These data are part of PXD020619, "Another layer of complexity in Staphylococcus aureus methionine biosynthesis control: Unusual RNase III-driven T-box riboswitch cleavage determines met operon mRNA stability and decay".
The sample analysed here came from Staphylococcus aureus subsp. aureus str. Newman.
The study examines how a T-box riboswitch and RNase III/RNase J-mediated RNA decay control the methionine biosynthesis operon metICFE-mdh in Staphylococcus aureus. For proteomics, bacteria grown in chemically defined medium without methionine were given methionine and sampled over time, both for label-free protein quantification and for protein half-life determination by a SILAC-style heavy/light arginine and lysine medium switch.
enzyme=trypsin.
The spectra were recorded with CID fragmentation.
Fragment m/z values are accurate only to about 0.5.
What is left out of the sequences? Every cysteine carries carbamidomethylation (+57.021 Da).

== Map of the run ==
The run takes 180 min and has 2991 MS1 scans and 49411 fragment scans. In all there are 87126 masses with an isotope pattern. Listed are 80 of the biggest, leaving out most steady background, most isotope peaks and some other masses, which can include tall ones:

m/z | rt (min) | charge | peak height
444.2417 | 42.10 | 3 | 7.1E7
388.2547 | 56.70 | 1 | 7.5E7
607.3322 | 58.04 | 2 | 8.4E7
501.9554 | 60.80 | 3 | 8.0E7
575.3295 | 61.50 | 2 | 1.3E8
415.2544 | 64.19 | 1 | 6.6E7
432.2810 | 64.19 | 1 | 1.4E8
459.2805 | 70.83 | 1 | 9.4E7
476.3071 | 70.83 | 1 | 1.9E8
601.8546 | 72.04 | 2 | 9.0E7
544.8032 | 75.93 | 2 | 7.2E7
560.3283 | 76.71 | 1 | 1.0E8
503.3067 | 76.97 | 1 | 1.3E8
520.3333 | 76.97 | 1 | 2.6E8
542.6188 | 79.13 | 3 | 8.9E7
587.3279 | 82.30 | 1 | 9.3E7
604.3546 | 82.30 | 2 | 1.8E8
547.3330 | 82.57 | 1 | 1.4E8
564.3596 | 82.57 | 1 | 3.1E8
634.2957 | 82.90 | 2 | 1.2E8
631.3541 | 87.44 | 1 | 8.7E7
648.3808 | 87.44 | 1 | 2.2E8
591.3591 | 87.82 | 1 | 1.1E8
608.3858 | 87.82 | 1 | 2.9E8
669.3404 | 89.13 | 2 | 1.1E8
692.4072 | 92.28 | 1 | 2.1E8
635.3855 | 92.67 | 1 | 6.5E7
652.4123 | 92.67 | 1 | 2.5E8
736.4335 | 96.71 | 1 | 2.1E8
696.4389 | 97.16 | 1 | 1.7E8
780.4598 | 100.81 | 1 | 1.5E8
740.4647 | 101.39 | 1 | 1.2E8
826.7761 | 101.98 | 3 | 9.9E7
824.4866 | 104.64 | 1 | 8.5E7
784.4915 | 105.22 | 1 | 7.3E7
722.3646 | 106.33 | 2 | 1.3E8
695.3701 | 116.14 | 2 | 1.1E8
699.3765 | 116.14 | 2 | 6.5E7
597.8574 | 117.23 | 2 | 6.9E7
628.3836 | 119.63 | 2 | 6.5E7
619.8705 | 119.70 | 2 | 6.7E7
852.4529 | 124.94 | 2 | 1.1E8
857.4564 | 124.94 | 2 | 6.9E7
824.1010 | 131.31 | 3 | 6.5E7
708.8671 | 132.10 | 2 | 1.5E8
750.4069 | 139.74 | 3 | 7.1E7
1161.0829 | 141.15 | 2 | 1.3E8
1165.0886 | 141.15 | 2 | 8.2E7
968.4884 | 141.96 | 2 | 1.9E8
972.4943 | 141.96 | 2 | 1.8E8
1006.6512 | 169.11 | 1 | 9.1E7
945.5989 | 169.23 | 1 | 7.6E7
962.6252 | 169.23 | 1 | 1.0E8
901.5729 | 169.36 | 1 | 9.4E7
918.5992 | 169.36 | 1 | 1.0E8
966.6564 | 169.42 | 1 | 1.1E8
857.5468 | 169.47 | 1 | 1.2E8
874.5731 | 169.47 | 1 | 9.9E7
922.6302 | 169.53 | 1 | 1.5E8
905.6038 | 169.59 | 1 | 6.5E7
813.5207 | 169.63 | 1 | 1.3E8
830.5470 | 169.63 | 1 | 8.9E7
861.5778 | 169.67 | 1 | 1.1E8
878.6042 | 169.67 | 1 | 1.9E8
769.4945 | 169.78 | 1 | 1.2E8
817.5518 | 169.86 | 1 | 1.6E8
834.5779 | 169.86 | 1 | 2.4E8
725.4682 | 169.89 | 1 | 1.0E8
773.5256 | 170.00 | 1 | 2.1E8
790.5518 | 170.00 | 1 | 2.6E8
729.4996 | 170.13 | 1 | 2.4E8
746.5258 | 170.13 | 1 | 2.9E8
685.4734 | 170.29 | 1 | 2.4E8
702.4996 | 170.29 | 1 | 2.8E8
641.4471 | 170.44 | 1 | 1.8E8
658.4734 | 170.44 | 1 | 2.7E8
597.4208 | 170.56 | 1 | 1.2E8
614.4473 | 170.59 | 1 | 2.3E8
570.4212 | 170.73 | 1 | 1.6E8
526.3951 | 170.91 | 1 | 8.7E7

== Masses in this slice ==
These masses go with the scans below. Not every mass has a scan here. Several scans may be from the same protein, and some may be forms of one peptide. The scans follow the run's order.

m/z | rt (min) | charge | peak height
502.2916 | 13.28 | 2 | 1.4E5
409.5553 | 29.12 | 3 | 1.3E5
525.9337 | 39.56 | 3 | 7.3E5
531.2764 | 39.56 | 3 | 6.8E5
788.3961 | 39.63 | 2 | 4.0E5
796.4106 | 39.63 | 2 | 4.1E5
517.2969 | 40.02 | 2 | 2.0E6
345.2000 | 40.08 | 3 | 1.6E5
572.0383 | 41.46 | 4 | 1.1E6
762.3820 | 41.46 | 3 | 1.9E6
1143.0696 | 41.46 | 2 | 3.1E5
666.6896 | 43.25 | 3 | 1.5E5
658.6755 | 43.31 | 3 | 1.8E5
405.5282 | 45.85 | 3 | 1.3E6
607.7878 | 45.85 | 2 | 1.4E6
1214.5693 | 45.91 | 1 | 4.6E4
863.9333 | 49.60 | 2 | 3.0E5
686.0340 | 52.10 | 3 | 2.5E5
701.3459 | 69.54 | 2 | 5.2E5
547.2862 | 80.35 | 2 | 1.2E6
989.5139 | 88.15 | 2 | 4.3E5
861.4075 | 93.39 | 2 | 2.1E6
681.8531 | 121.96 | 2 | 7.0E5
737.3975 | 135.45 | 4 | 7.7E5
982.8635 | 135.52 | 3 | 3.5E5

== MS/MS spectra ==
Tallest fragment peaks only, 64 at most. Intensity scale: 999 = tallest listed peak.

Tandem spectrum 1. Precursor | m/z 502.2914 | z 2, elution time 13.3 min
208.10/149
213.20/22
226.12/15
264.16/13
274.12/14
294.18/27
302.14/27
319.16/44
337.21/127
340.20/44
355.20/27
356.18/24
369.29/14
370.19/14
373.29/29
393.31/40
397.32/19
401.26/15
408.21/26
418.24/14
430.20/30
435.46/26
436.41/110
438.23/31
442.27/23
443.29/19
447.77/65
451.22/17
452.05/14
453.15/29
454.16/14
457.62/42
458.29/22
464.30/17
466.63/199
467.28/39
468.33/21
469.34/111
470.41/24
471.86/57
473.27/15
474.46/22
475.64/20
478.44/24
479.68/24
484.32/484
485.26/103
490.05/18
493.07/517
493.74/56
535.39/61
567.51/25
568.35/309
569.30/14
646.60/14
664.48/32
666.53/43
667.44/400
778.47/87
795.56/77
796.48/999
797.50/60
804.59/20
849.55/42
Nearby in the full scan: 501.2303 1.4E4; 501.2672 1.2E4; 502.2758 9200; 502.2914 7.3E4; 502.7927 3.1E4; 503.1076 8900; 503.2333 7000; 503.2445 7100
Best match: AK[Label:13C(6)15N(2)]EVVENAK[Label:13C(6)15N(2)], 99%
Source protein: UPF0337 protein SAV1625 (SAV1625, Q99TM4)
Labelled peaks: 796.48 -> y7; 493.07 -> parent-H2O++; 667.44 -> y6; 568.35 -> y5; 466.63 -> y8++; 208.10 -> b2; 337.21 -> b3; 469.34 -> y4; 436.41 -> b4; 778.47 -> b7; 535.39 -> b5; 797.50 -> y7 isotope; 340.20 -> y3; 319.16 -> b3-H2O; 849.55 -> b8; 664.48 -> b6; 470.41 -> y4 isotope; 569.30 -> y5 isotope

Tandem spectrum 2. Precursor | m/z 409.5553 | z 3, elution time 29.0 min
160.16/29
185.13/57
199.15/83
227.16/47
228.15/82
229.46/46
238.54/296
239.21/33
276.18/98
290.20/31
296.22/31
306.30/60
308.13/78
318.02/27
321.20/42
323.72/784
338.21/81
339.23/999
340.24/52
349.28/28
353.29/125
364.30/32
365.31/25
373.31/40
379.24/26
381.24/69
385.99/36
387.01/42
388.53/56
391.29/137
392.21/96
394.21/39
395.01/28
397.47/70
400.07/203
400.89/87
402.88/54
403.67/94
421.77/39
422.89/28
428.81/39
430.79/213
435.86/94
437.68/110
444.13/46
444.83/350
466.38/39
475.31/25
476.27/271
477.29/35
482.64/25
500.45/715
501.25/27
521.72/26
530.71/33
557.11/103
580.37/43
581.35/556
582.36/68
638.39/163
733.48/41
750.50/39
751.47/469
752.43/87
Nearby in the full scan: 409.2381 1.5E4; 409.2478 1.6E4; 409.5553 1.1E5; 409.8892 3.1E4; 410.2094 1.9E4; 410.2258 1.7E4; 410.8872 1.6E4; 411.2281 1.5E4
Best match: R[Label:13C(6)15N(4)]ADIDGLHPGR[Label:13C(6)15N(4)], 99%
Source protein: Phenylalanine--tRNA ligase beta subunit (pheT, P67040)
Labelled peaks: 339.23 -> y3; 323.72 -> y6++; 581.35 -> b5; 751.47 -> b7; 444.83 -> b8++; 476.27 -> y4; 638.39 -> b6; 353.29 -> b3; 437.68 -> y8++; 403.67 -> parent-H2O+++; 435.86 -> b8-H2O++; 752.43 -> b7 isotope; 381.24 -> y7++; 582.36 -> b5 isotope; 185.13 -> y1; 733.48 -> b7-H2O; 466.38 -> b4; 477.29 -> y4 isotope

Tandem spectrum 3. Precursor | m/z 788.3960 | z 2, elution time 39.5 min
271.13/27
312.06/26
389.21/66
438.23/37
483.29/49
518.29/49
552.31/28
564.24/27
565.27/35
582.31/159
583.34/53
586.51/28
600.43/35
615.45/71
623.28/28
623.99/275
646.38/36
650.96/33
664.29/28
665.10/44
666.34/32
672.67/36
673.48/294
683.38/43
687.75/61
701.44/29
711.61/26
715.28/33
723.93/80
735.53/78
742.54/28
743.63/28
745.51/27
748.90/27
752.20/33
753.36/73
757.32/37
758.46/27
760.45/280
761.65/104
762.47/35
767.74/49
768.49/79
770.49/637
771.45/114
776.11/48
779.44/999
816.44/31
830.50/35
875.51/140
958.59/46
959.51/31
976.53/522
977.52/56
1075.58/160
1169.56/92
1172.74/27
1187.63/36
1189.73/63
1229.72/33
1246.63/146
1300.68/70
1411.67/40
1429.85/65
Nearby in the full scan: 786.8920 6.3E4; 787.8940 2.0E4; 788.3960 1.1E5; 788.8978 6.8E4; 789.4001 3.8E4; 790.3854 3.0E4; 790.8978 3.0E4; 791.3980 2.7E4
Best match: ETVGNVTDNKELEK, 99%
Source protein: UPF0337 protein SAV1625 (SAV1625, Q99TM4)
Labelled peaks: 779.44 -> parent-H2O++; 976.53 -> y8; 673.48 -> y12++; 760.45 -> y6; 623.99 -> y11++; 1075.58 -> y9; 582.31 -> b6-H2O; 1246.63 -> y11; 875.51 -> y7; 1169.56 -> b11-H2O; 723.93 -> y13++; 1300.68 -> b12; 389.21 -> y3; 1189.73 -> y10; 977.52 -> y8 isotope; 483.29 -> b5-H2O; 518.29 -> y4; 958.59 -> y8-H2O; 683.38 -> b7-H2O; 1411.67 -> b13-H2O; 438.23 -> y7++; 646.38 -> y5; 1187.63 -> b11; 600.43 -> b6; 1229.72 -> y11-NH3; 816.44 -> b8; 701.44 -> b7; 742.54 -> y6-H2O

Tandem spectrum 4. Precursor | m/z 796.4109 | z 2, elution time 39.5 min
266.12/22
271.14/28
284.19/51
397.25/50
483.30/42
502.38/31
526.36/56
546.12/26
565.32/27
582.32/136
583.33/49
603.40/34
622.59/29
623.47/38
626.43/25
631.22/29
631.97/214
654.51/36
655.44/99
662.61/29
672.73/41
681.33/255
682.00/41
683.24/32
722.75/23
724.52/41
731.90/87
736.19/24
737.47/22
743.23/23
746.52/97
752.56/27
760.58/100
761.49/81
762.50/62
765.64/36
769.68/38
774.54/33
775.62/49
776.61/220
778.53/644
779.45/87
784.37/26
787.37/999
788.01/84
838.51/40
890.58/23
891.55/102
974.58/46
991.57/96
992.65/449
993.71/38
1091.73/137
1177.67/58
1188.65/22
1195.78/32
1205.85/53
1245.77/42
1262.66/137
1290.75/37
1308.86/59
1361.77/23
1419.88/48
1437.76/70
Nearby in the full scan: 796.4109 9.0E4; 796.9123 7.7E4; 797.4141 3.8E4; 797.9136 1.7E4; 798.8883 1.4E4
Relative to scan 3, the neutral mass is about 16.03 Da heavier. Shifted by that mass: scan 3's y5 to 662.61, y6 to 776.61, y7 to 891.55, y8 to 992.65, y9 to 1091.73.
Best match: ETVGNVTDNK[Label:13C(6)15N(2)]ELEK[Label:13C(6)15N(2)], 99%
Source protein: UPF0337 protein SAV1625 (SAV1625, Q99TM4)
Labelled peaks: 787.37 -> parent-H2O++; 992.65 -> y8; 681.33 -> y12++; 776.61 -> y6; 631.97 -> y11++; 1262.66 -> y11; 1091.73 -> y9; 582.32 -> b6-H2O; 891.55 -> y7; 731.90 -> y13++; 1437.76 -> b13; 1308.86 -> b12; 1177.67 -> b11-H2O; 526.36 -> y4; 1205.85 -> y10; 284.19 -> y2; 397.25 -> y3; 1419.88 -> b13-H2O; 974.58 -> y8-H2O; 483.30 -> b5-H2O; 1245.77 -> y11-NH3; 993.71 -> y8 isotope; 1290.75 -> b12-H2O; 603.40 -> y10++; 1195.78 -> b11; 662.61 -> y5; 1361.77 -> y12; 1188.65 -> y10-NH3

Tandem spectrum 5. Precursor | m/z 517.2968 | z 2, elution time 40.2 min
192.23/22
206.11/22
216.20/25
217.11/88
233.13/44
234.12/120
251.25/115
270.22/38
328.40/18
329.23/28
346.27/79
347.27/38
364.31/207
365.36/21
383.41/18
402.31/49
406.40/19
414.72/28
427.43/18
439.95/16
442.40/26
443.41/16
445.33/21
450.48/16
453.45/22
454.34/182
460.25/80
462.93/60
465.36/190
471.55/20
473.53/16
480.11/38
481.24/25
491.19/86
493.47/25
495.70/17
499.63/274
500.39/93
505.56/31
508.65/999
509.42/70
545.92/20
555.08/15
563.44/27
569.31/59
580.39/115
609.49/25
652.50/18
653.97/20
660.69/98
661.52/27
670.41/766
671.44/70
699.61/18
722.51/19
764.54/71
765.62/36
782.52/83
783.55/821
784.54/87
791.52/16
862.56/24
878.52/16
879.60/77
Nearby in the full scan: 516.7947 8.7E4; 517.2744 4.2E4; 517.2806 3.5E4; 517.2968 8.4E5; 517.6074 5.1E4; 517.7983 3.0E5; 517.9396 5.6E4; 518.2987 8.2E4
Best match: NK[Label:13C(6)15N(2)]ITDAIDK[Label:13C(6)15N(2)], 99%
Source protein: UPF0337 protein SAV1625 (SAV1625, Q99TM4)
Labelled peaks: 508.65 -> parent-H2O++; 783.55 -> y7; 670.41 -> y6; 364.31 -> b3; 465.36 -> b4; 454.34 -> y4; 234.12 -> b2-NH3; 251.25 -> b2; 580.39 -> b5; 784.54 -> y7 isotope; 460.25 -> y8++; 346.27 -> b3-H2O; 879.60 -> b8; 764.54 -> b7; 671.44 -> y6 isotope; 569.31 -> y5; 270.22 -> y2; 765.62 -> b7 isotope; 563.44 -> b5-NH3; 862.56 -> b8-NH3

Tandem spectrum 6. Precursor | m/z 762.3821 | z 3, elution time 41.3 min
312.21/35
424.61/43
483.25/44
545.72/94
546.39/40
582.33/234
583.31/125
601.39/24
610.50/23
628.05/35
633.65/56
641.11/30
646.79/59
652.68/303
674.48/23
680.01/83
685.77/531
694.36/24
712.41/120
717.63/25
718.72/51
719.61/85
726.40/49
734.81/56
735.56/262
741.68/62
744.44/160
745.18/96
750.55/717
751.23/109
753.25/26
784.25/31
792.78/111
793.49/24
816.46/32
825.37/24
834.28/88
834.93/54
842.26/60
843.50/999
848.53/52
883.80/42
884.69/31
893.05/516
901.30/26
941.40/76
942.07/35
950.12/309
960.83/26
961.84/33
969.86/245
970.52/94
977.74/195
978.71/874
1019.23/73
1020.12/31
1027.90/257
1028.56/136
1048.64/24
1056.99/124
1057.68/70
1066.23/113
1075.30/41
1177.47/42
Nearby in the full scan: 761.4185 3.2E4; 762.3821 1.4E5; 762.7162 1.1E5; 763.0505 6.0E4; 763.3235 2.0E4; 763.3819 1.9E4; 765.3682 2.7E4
Relative to scan 4, the neutral mass is about 693.32 Da heavier. Moved by the same mass, divided by the ion's charge: scan 4's y2 to 977.74 (y8 here), y10++ to 950.12 (y16++ here), y11++ to 978.71 (y17++ here), y12++ to 1027.90 (y18++ here).
Best match: ETVGNVTDNK[Label:13C(6)15N(2)]ELEK[Label:13C(6)15N(2)]EGQQDK[Label:13C(6)15N(2)], 99%
Source protein: UPF0337 protein SAV1625 (SAV1625, Q99TM4)
Labelled peaks: 843.50 -> y14++; 978.71 -> y17++; 685.77 -> y18+++; 893.05 -> y15++; 950.12 -> y16++; 652.68 -> y17+++; 735.56 -> y12++; 1027.90 -> y18++; 582.33 -> b6-H2O; 977.74 -> y8; 1056.99 -> b19-H2O++; 712.41 -> y6; 1066.23 -> b19++; 792.78 -> y13++; 545.72 -> y9++; 719.61 -> b13++ or y19+++; 848.53 -> y7; 483.25 -> b5-H2O; 312.21 -> b3-H2O; 816.46 -> b8; 694.36 -> y6-H2O; 610.50 -> y10++

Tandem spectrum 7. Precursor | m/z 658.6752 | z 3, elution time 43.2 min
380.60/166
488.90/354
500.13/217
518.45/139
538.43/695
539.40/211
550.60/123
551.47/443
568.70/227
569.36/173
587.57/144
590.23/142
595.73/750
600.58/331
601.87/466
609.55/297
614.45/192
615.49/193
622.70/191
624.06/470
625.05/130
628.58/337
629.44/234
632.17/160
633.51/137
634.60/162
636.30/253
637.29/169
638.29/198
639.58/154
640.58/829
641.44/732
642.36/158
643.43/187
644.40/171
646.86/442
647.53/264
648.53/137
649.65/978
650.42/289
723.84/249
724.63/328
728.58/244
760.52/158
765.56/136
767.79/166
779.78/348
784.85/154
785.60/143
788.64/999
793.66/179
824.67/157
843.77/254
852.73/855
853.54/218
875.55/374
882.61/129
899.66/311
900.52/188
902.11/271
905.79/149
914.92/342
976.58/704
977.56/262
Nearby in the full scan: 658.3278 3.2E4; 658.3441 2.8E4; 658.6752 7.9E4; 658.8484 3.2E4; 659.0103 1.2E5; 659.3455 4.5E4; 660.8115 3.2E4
Relative to scan 3, this peptide measures about 398.23 Da heavier. Shared peaks include scan 3's y4, y6, y7, y8 and y11++.
Best match: GNVKETVGNVTDNKELEK, 99%
Source protein: UPF0337 protein SAV1625 (SAV1625, Q99TM4)
Labelled peaks: 788.64 -> y14++; 852.73 -> y15++; 595.73 -> y10++; 976.58 -> y8; 538.43 -> y9++; 624.06 -> y11++; 601.87 -> y16+++; 875.55 -> y7; 488.90 -> y8++; 914.92 -> b17++; 899.66 -> b9; 902.11 -> y16++; 977.56 -> y8 isotope; 728.58 -> b7; 500.13 -> b10++; 900.52 -> b9 isotope; 793.66 -> b15++; 760.52 -> y6; 518.45 -> y4; 550.60 -> b11++

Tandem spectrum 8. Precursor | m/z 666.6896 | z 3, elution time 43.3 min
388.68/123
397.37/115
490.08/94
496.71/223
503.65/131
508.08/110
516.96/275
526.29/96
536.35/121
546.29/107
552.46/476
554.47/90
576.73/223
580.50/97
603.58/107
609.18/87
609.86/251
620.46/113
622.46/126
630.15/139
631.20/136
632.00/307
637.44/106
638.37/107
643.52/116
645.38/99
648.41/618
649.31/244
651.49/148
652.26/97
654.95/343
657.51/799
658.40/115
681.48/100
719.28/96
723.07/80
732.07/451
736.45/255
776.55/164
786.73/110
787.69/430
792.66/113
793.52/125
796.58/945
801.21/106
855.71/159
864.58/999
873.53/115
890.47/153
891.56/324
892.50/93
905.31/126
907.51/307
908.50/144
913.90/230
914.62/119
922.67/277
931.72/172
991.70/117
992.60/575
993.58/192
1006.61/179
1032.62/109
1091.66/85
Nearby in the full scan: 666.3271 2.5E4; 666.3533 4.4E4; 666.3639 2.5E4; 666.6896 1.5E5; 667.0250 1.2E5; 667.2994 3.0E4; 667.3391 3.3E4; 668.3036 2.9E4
Against scan 4, the neutral mass is about 406.24 Da heavier. The peaks in common include scan 4's y6, y7, y8, y9, y10++, y11++, y12++ and y13++.
Best match: GNVK[Label:13C(6)15N(2)]ETVGNVTDNK[Label:13C(6)15N(2)]ELEK[Label:13C(6)15N(2)], 99%
Source protein: UPF0337 protein SAV1625 (SAV1625, Q99TM4)
Labelled peaks: 864.58 -> y15++; 796.58 -> y14++; 992.60 -> y8; 732.07 -> y13++; 891.56 -> y7; 907.51 -> b9; 632.00 -> y11++; 922.67 -> b17++; 736.45 -> b7; 993.58 -> y8 isotope; 1006.61 -> b10; 776.55 -> y6; 908.50 -> b9 isotope; 793.52 -> b8; 536.35 -> b5; 873.53 -> y7-H2O; 397.37 -> y3 or b8++; 792.66 -> b15-H2O++; 603.58 -> y10++; 637.44 -> b6; 681.48 -> y12++; 526.29 -> y4; 892.50 -> y7 isotope; 554.47 -> b11++; 1091.66 -> y9

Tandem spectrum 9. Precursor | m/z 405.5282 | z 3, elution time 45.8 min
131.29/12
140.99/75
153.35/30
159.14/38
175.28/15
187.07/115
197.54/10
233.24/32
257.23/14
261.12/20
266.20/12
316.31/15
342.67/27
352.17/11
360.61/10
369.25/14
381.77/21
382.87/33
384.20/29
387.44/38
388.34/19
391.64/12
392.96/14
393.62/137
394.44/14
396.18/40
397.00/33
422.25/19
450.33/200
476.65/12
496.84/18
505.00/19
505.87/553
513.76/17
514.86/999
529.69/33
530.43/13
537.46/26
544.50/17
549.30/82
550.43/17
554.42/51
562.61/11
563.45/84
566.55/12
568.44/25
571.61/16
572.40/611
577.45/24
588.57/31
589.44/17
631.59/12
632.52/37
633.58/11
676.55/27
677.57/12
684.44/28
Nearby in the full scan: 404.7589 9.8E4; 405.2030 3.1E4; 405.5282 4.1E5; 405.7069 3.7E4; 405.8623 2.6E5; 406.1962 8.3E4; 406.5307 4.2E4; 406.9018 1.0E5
Best match: ADESKFDQFK, 99%
Source protein: UPF0337 protein SAV1625 (SAV1625, Q99TM4)
Labelled peaks: 514.86 -> y8++; 572.40 -> y9++; 505.87 -> y8-H2O++; 450.33 -> y7++; 187.07 -> b2; 563.45 -> y9-H2O++; 159.14 -> a2; 684.44 -> y5; 342.67 -> y5++; 537.46 -> y4

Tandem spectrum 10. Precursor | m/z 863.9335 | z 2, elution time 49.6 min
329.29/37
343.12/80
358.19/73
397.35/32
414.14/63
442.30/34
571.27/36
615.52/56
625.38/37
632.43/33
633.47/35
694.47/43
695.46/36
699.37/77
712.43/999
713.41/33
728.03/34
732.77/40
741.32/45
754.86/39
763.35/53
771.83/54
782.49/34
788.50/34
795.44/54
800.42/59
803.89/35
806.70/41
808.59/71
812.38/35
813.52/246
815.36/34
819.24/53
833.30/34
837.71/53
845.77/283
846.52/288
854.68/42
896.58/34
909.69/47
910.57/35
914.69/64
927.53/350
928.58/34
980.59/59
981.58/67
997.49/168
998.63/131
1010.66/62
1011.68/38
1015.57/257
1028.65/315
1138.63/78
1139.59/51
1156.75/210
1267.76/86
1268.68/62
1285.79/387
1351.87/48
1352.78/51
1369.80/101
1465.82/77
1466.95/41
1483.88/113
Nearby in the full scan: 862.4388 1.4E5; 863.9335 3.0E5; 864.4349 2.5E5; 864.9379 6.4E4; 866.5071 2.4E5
Best match: LNDVEQTNTPGSLNPK, 99%
Source protein: Iron-sulfur cluster repair protein ScdA (scdA, A6QDN3)
Labelled peaks: 712.43 -> y7; 1285.79 -> y12; 927.53 -> y9; 1028.65 -> y10; 1015.57 -> b9; 813.52 -> y8; 1156.75 -> y11; 997.49 -> b9-H2O; 1483.88 -> b14; 1369.80 -> b13; 1267.76 -> y12-H2O; 343.12 -> b3; 1138.63 -> y11-H2O; 699.37 -> b6; 1465.82 -> b14-H2O; 358.19 -> y3; 914.69 -> b8; 1010.66 -> y10-H2O; 800.42 -> b7; 615.52 -> y6; 795.44 -> y8-H2O; 1352.78 -> b13-NH3; 1351.87 -> b13-H2O; 909.69 -> y9-H2O; 694.47 -> y7-H2O; 1466.95 -> b14-H2O isotope; 571.27 -> b5; 782.49 -> b7-H2O; 896.58 -> b8-H2O; 442.30 -> b4; 928.58 -> y9 isotope; 713.41 -> y7 isotope

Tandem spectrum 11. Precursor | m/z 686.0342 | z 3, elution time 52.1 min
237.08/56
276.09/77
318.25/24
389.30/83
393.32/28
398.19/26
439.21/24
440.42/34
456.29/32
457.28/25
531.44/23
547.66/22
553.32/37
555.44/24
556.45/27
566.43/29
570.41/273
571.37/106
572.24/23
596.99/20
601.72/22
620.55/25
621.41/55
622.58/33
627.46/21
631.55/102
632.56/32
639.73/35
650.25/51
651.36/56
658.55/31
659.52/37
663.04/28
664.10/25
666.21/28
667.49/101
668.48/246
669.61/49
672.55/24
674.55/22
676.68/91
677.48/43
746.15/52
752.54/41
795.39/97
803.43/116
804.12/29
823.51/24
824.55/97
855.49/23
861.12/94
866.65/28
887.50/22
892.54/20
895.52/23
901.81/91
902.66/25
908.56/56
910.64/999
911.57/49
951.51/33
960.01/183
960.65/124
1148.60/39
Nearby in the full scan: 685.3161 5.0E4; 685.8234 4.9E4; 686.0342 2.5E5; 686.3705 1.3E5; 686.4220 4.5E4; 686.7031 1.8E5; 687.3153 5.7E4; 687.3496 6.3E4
Best match: HVVDTNEISTK[Label:13C(6)15N(2)]EEIQAVK[Label:13C(6)15N(2)], 99%
Source protein: Hydrolase (NWMN_0584, A0A0H3K7C3)
Labelled peaks: 910.64 -> y16++; 960.01 -> y17++; 960.65 -> y8; 803.43 -> y14++; 631.55 -> y11++; 824.55 -> y7; 795.39 -> b7; 861.12 -> y15++; 901.81 -> y16-H2O++ or b16++; 389.30 -> b7-H2O++; 908.56 -> b8; 566.43 -> y5; 866.65 -> b15++; 318.25 -> b3-H2O; 531.44 -> y9++

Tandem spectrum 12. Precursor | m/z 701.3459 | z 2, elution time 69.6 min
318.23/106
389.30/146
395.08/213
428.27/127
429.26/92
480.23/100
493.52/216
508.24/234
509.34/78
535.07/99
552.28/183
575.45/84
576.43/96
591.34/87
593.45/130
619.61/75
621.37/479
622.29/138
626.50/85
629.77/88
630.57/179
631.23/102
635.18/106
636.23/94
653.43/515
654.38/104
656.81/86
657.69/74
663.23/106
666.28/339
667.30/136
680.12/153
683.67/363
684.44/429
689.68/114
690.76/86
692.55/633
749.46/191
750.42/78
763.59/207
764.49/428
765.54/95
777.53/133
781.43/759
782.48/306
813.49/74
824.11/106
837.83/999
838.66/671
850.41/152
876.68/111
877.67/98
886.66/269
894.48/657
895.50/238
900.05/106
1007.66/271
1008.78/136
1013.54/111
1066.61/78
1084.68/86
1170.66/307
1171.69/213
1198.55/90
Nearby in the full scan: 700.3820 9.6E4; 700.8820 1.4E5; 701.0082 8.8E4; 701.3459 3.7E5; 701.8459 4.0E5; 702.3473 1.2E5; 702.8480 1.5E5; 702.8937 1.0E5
Best match: ACYLLQTYANGK, 99%
Source protein: Phenylalanine--tRNA ligase beta subunit (pheT, P67040)
Labelled peaks: 781.43 -> y7; 894.48 -> y8; 692.55 -> parent-H2O++; 653.43 -> y6; 621.37 -> b5; 666.28 -> y11++; 1170.66 -> y10; 782.48 -> y7 isotope; 1007.66 -> y9; 895.50 -> y8 isotope; 508.24 -> b4; 395.08 -> b3; 1171.69 -> y10 isotope; 749.46 -> b6; 552.28 -> y5; 850.41 -> b7; 389.30 -> y4; 622.29 -> b5 isotope; 1008.78 -> y9 isotope; 593.45 -> a5; 1013.54 -> b8; 318.23 -> y3; 654.38 -> y6 isotope; 480.23 -> a4; 1198.55 -> b10; 1084.68 -> b9; 750.42 -> b6 isotope; 1066.61 -> b9-H2O; 509.34 -> b4 isotope

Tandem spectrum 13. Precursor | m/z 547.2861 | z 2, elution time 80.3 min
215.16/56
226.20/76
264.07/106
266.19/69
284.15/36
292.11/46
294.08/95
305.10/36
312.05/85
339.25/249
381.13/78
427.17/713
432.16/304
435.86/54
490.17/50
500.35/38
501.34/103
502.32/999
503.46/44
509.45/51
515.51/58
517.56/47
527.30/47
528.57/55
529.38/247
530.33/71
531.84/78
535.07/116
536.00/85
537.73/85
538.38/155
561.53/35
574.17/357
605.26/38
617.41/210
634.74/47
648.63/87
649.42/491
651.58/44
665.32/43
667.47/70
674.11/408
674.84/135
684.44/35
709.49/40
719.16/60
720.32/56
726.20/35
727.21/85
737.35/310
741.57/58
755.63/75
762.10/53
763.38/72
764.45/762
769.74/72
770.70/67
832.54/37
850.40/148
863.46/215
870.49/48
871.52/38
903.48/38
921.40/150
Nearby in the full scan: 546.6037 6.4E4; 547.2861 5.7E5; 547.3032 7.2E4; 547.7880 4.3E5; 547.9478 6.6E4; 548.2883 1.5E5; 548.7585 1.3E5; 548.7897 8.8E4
Best match: ETVDFYLAK[Label:13C(6)15N(2)], 99%
Source protein: Phenylalanine--tRNA ligase beta subunit (pheT, P67040)
Labelled peaks: 502.32 -> y4; 764.45 -> y6; 427.17 -> b4-H2O; 649.42 -> y5; 574.17 -> b5-H2O; 737.35 -> b6-H2O; 432.16 -> y7++; 339.25 -> y3; 863.46 -> y7; 538.38 -> parent-H2O++; 921.40 -> b8-H2O; 850.40 -> b7-H2O; 312.05 -> b3-H2O; 226.20 -> y2; 503.46 -> y4 isotope

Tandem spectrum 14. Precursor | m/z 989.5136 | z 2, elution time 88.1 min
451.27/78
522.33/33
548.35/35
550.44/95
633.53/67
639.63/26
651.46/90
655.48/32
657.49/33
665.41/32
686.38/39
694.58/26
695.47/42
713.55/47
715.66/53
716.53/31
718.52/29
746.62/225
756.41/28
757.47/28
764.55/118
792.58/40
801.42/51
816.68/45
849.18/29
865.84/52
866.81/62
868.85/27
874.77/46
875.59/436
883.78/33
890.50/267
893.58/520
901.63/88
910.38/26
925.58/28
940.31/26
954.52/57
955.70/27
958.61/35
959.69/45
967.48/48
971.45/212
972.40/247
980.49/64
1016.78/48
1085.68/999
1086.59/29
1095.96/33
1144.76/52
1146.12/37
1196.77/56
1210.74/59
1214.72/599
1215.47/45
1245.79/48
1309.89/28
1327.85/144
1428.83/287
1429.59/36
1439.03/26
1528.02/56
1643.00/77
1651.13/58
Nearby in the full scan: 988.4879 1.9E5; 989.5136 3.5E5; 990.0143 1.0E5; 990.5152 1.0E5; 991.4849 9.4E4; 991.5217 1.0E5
Best match: VVHDVTIEPSPIWMQAR, 99%
Source protein: Phenylalanine--tRNA ligase beta subunit (pheT, P67040)
Labelled peaks: 1085.68 -> y9; 1214.72 -> y10; 893.58 -> b8; 875.59 -> b8-H2O; 1428.83 -> y12; 890.50 -> y15++; 746.62 -> b7-H2O; 1327.85 -> y11; 764.55 -> b7; 550.44 -> b5; 651.46 -> b6; 901.63 -> y7; 451.27 -> b4; 1643.00 -> y14; 633.53 -> b6-H2O; 1528.02 -> y13; 1196.77 -> y10-H2O; 522.33 -> a5; 1086.59 -> y9 isotope

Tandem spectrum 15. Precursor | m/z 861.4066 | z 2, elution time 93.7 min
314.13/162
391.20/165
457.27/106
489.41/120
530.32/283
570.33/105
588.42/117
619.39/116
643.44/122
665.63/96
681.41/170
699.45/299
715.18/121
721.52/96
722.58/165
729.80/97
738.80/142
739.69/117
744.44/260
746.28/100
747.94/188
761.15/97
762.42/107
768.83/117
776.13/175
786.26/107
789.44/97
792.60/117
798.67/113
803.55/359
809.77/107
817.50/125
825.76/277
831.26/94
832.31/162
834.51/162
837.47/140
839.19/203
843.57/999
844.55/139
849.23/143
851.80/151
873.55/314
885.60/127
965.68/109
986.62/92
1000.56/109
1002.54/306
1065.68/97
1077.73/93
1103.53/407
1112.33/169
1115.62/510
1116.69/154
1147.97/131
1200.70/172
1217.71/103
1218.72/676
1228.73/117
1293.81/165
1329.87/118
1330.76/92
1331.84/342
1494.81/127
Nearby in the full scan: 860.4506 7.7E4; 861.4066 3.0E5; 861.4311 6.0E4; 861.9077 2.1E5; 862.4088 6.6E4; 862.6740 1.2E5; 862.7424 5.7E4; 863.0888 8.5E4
Best match: LNYLDTEETLTDER[Label:13C(6)15N(4)], 99%
Source protein: Phenylalanine--tRNA ligase beta subunit (pheT, P67040)
Labelled peaks: 1218.72 -> y10; 1103.53 -> y9; 1331.84 -> y11; 873.55 -> y7; 1002.54 -> y8; 530.32 -> y4; 744.44 -> y6; 747.94 -> y12++; 1293.81 -> b11; 391.20 -> b3; 314.13 -> y2; 1494.81 -> y12; 643.44 -> y5; 619.39 -> b5

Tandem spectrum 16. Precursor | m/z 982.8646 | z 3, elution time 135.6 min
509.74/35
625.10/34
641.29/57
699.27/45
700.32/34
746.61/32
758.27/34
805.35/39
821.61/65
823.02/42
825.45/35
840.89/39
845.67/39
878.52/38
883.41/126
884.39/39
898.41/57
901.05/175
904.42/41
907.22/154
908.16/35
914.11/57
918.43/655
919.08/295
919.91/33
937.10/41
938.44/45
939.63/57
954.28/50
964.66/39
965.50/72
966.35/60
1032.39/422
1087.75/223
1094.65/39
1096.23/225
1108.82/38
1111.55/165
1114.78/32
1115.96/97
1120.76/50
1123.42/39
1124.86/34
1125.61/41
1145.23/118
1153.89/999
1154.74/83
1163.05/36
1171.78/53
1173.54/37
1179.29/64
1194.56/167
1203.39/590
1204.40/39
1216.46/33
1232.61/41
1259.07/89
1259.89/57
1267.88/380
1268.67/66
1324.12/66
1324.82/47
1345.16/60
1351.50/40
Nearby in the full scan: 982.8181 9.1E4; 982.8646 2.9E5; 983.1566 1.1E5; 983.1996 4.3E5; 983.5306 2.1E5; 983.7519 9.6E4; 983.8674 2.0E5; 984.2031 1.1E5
Best match: DIALEVDQNIPAADLLSTIHAHGGNILK[Label:13C(6)15N(2)], 90%
Source protein: Phenylalanine--tRNA ligase beta subunit (pheT, P67040)
Labelled peaks: 1153.89 -> y22++; 918.43 -> y18++; 1203.39 -> y23++; 1032.39 -> y20++; 1267.88 -> y24++; 1096.23 -> y21++; 901.05 -> y26-H2O+++; 1194.56 -> y23-H2O++ or y23-NH3++; 1111.55 -> b10; 907.22 -> y26+++; 883.41 -> y25+++; 1259.07 -> y24-H2O++ or y24-NH3++; 641.29 -> b6

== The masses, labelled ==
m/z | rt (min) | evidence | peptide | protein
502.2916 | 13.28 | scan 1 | AK[Label:13C(6)15N(2)]EVVENAK[Label:13C(6)15N(2)] | SAV1625
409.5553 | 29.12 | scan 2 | R[Label:13C(6)15N(4)]ADIDGLHPGR[Label:13C(6)15N(4)] | pheT
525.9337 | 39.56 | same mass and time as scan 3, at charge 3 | ETVGNVTDNKELEK | SAV1625
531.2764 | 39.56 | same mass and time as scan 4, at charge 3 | ETVGNVTDNK[Label:13C(6)15N(2)]ELEK[Label:13C(6)15N(2)] | SAV1625
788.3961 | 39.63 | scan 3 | ETVGNVTDNKELEK | SAV1625
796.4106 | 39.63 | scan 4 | ETVGNVTDNK[Label:13C(6)15N(2)]ELEK[Label:13C(6)15N(2)] | SAV1625
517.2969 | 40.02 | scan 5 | NK[Label:13C(6)15N(2)]ITDAIDK[Label:13C(6)15N(2)] | SAV1625
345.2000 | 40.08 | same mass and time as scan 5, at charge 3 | NK[Label:13C(6)15N(2)]ITDAIDK[Label:13C(6)15N(2)] | SAV1625
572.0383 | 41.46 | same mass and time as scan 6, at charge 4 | ETVGNVTDNK[Label:13C(6)15N(2)]ELEK[Label:13C(6)15N(2)]EGQQDK[Label:13C(6)15N(2)] | SAV1625
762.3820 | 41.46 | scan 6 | ETVGNVTDNK[Label:13C(6)15N(2)]ELEK[Label:13C(6)15N(2)]EGQQDK[Label:13C(6)15N(2)] | SAV1625
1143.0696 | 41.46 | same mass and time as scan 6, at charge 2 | ETVGNVTDNK[Label:13C(6)15N(2)]ELEK[Label:13C(6)15N(2)]EGQQDK[Label:13C(6)15N(2)] | SAV1625
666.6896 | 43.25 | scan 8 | GNVK[Label:13C(6)15N(2)]ETVGNVTDNK[Label:13C(6)15N(2)]ELEK[Label:13C(6)15N(2)] | SAV1625
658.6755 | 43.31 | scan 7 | GNVKETVGNVTDNKELEK | SAV1625
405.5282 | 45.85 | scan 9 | ADESKFDQFK | SAV1625
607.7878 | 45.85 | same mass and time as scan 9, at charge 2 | ADESKFDQFK | SAV1625
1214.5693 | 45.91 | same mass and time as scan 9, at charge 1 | ADESKFDQFK | SAV1625
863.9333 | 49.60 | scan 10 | LNDVEQTNTPGSLNPK | scdA
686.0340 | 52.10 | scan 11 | HVVDTNEISTK[Label:13C(6)15N(2)]EEIQAVK[Label:13C(6)15N(2)] | Hydrolase (A0A0H3K7C3)
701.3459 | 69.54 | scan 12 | ACYLLQTYANGK | pheT
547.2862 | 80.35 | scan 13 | ETVDFYLAK[Label:13C(6)15N(2)] | pheT
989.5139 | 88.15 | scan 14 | VVHDVTIEPSPIWMQAR | pheT
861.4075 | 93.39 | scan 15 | LNYLDTEETLTDER[Label:13C(6)15N(4)] | pheT
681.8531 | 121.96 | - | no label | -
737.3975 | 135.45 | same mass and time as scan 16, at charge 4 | DIALEVDQNIPAADLLSTIHAHGGNILK[Label:13C(6)15N(2)] | pheT
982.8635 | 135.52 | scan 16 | DIALEVDQNIPAADLLSTIHAHGGNILK[Label:13C(6)15N(2)] | pheT

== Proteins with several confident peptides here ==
- Scans 1, 3, 4, 5, 6, 7, 8 and 9: 6 peptides of UPF0337 protein SAV1625 (SAV1625, Q99TM4). These scans cover residues 2-35 and 40-57 of its 60 residues.
- Scans 2, 12, 13, 14, 15 and 16: 6 peptides of Phenylalanine--tRNA ligase beta subunit (pheT, P67040). These scans cover residues 228-244, 384-395, 618-626, 644-654, 716-743 and 767-780 of its 800 residues.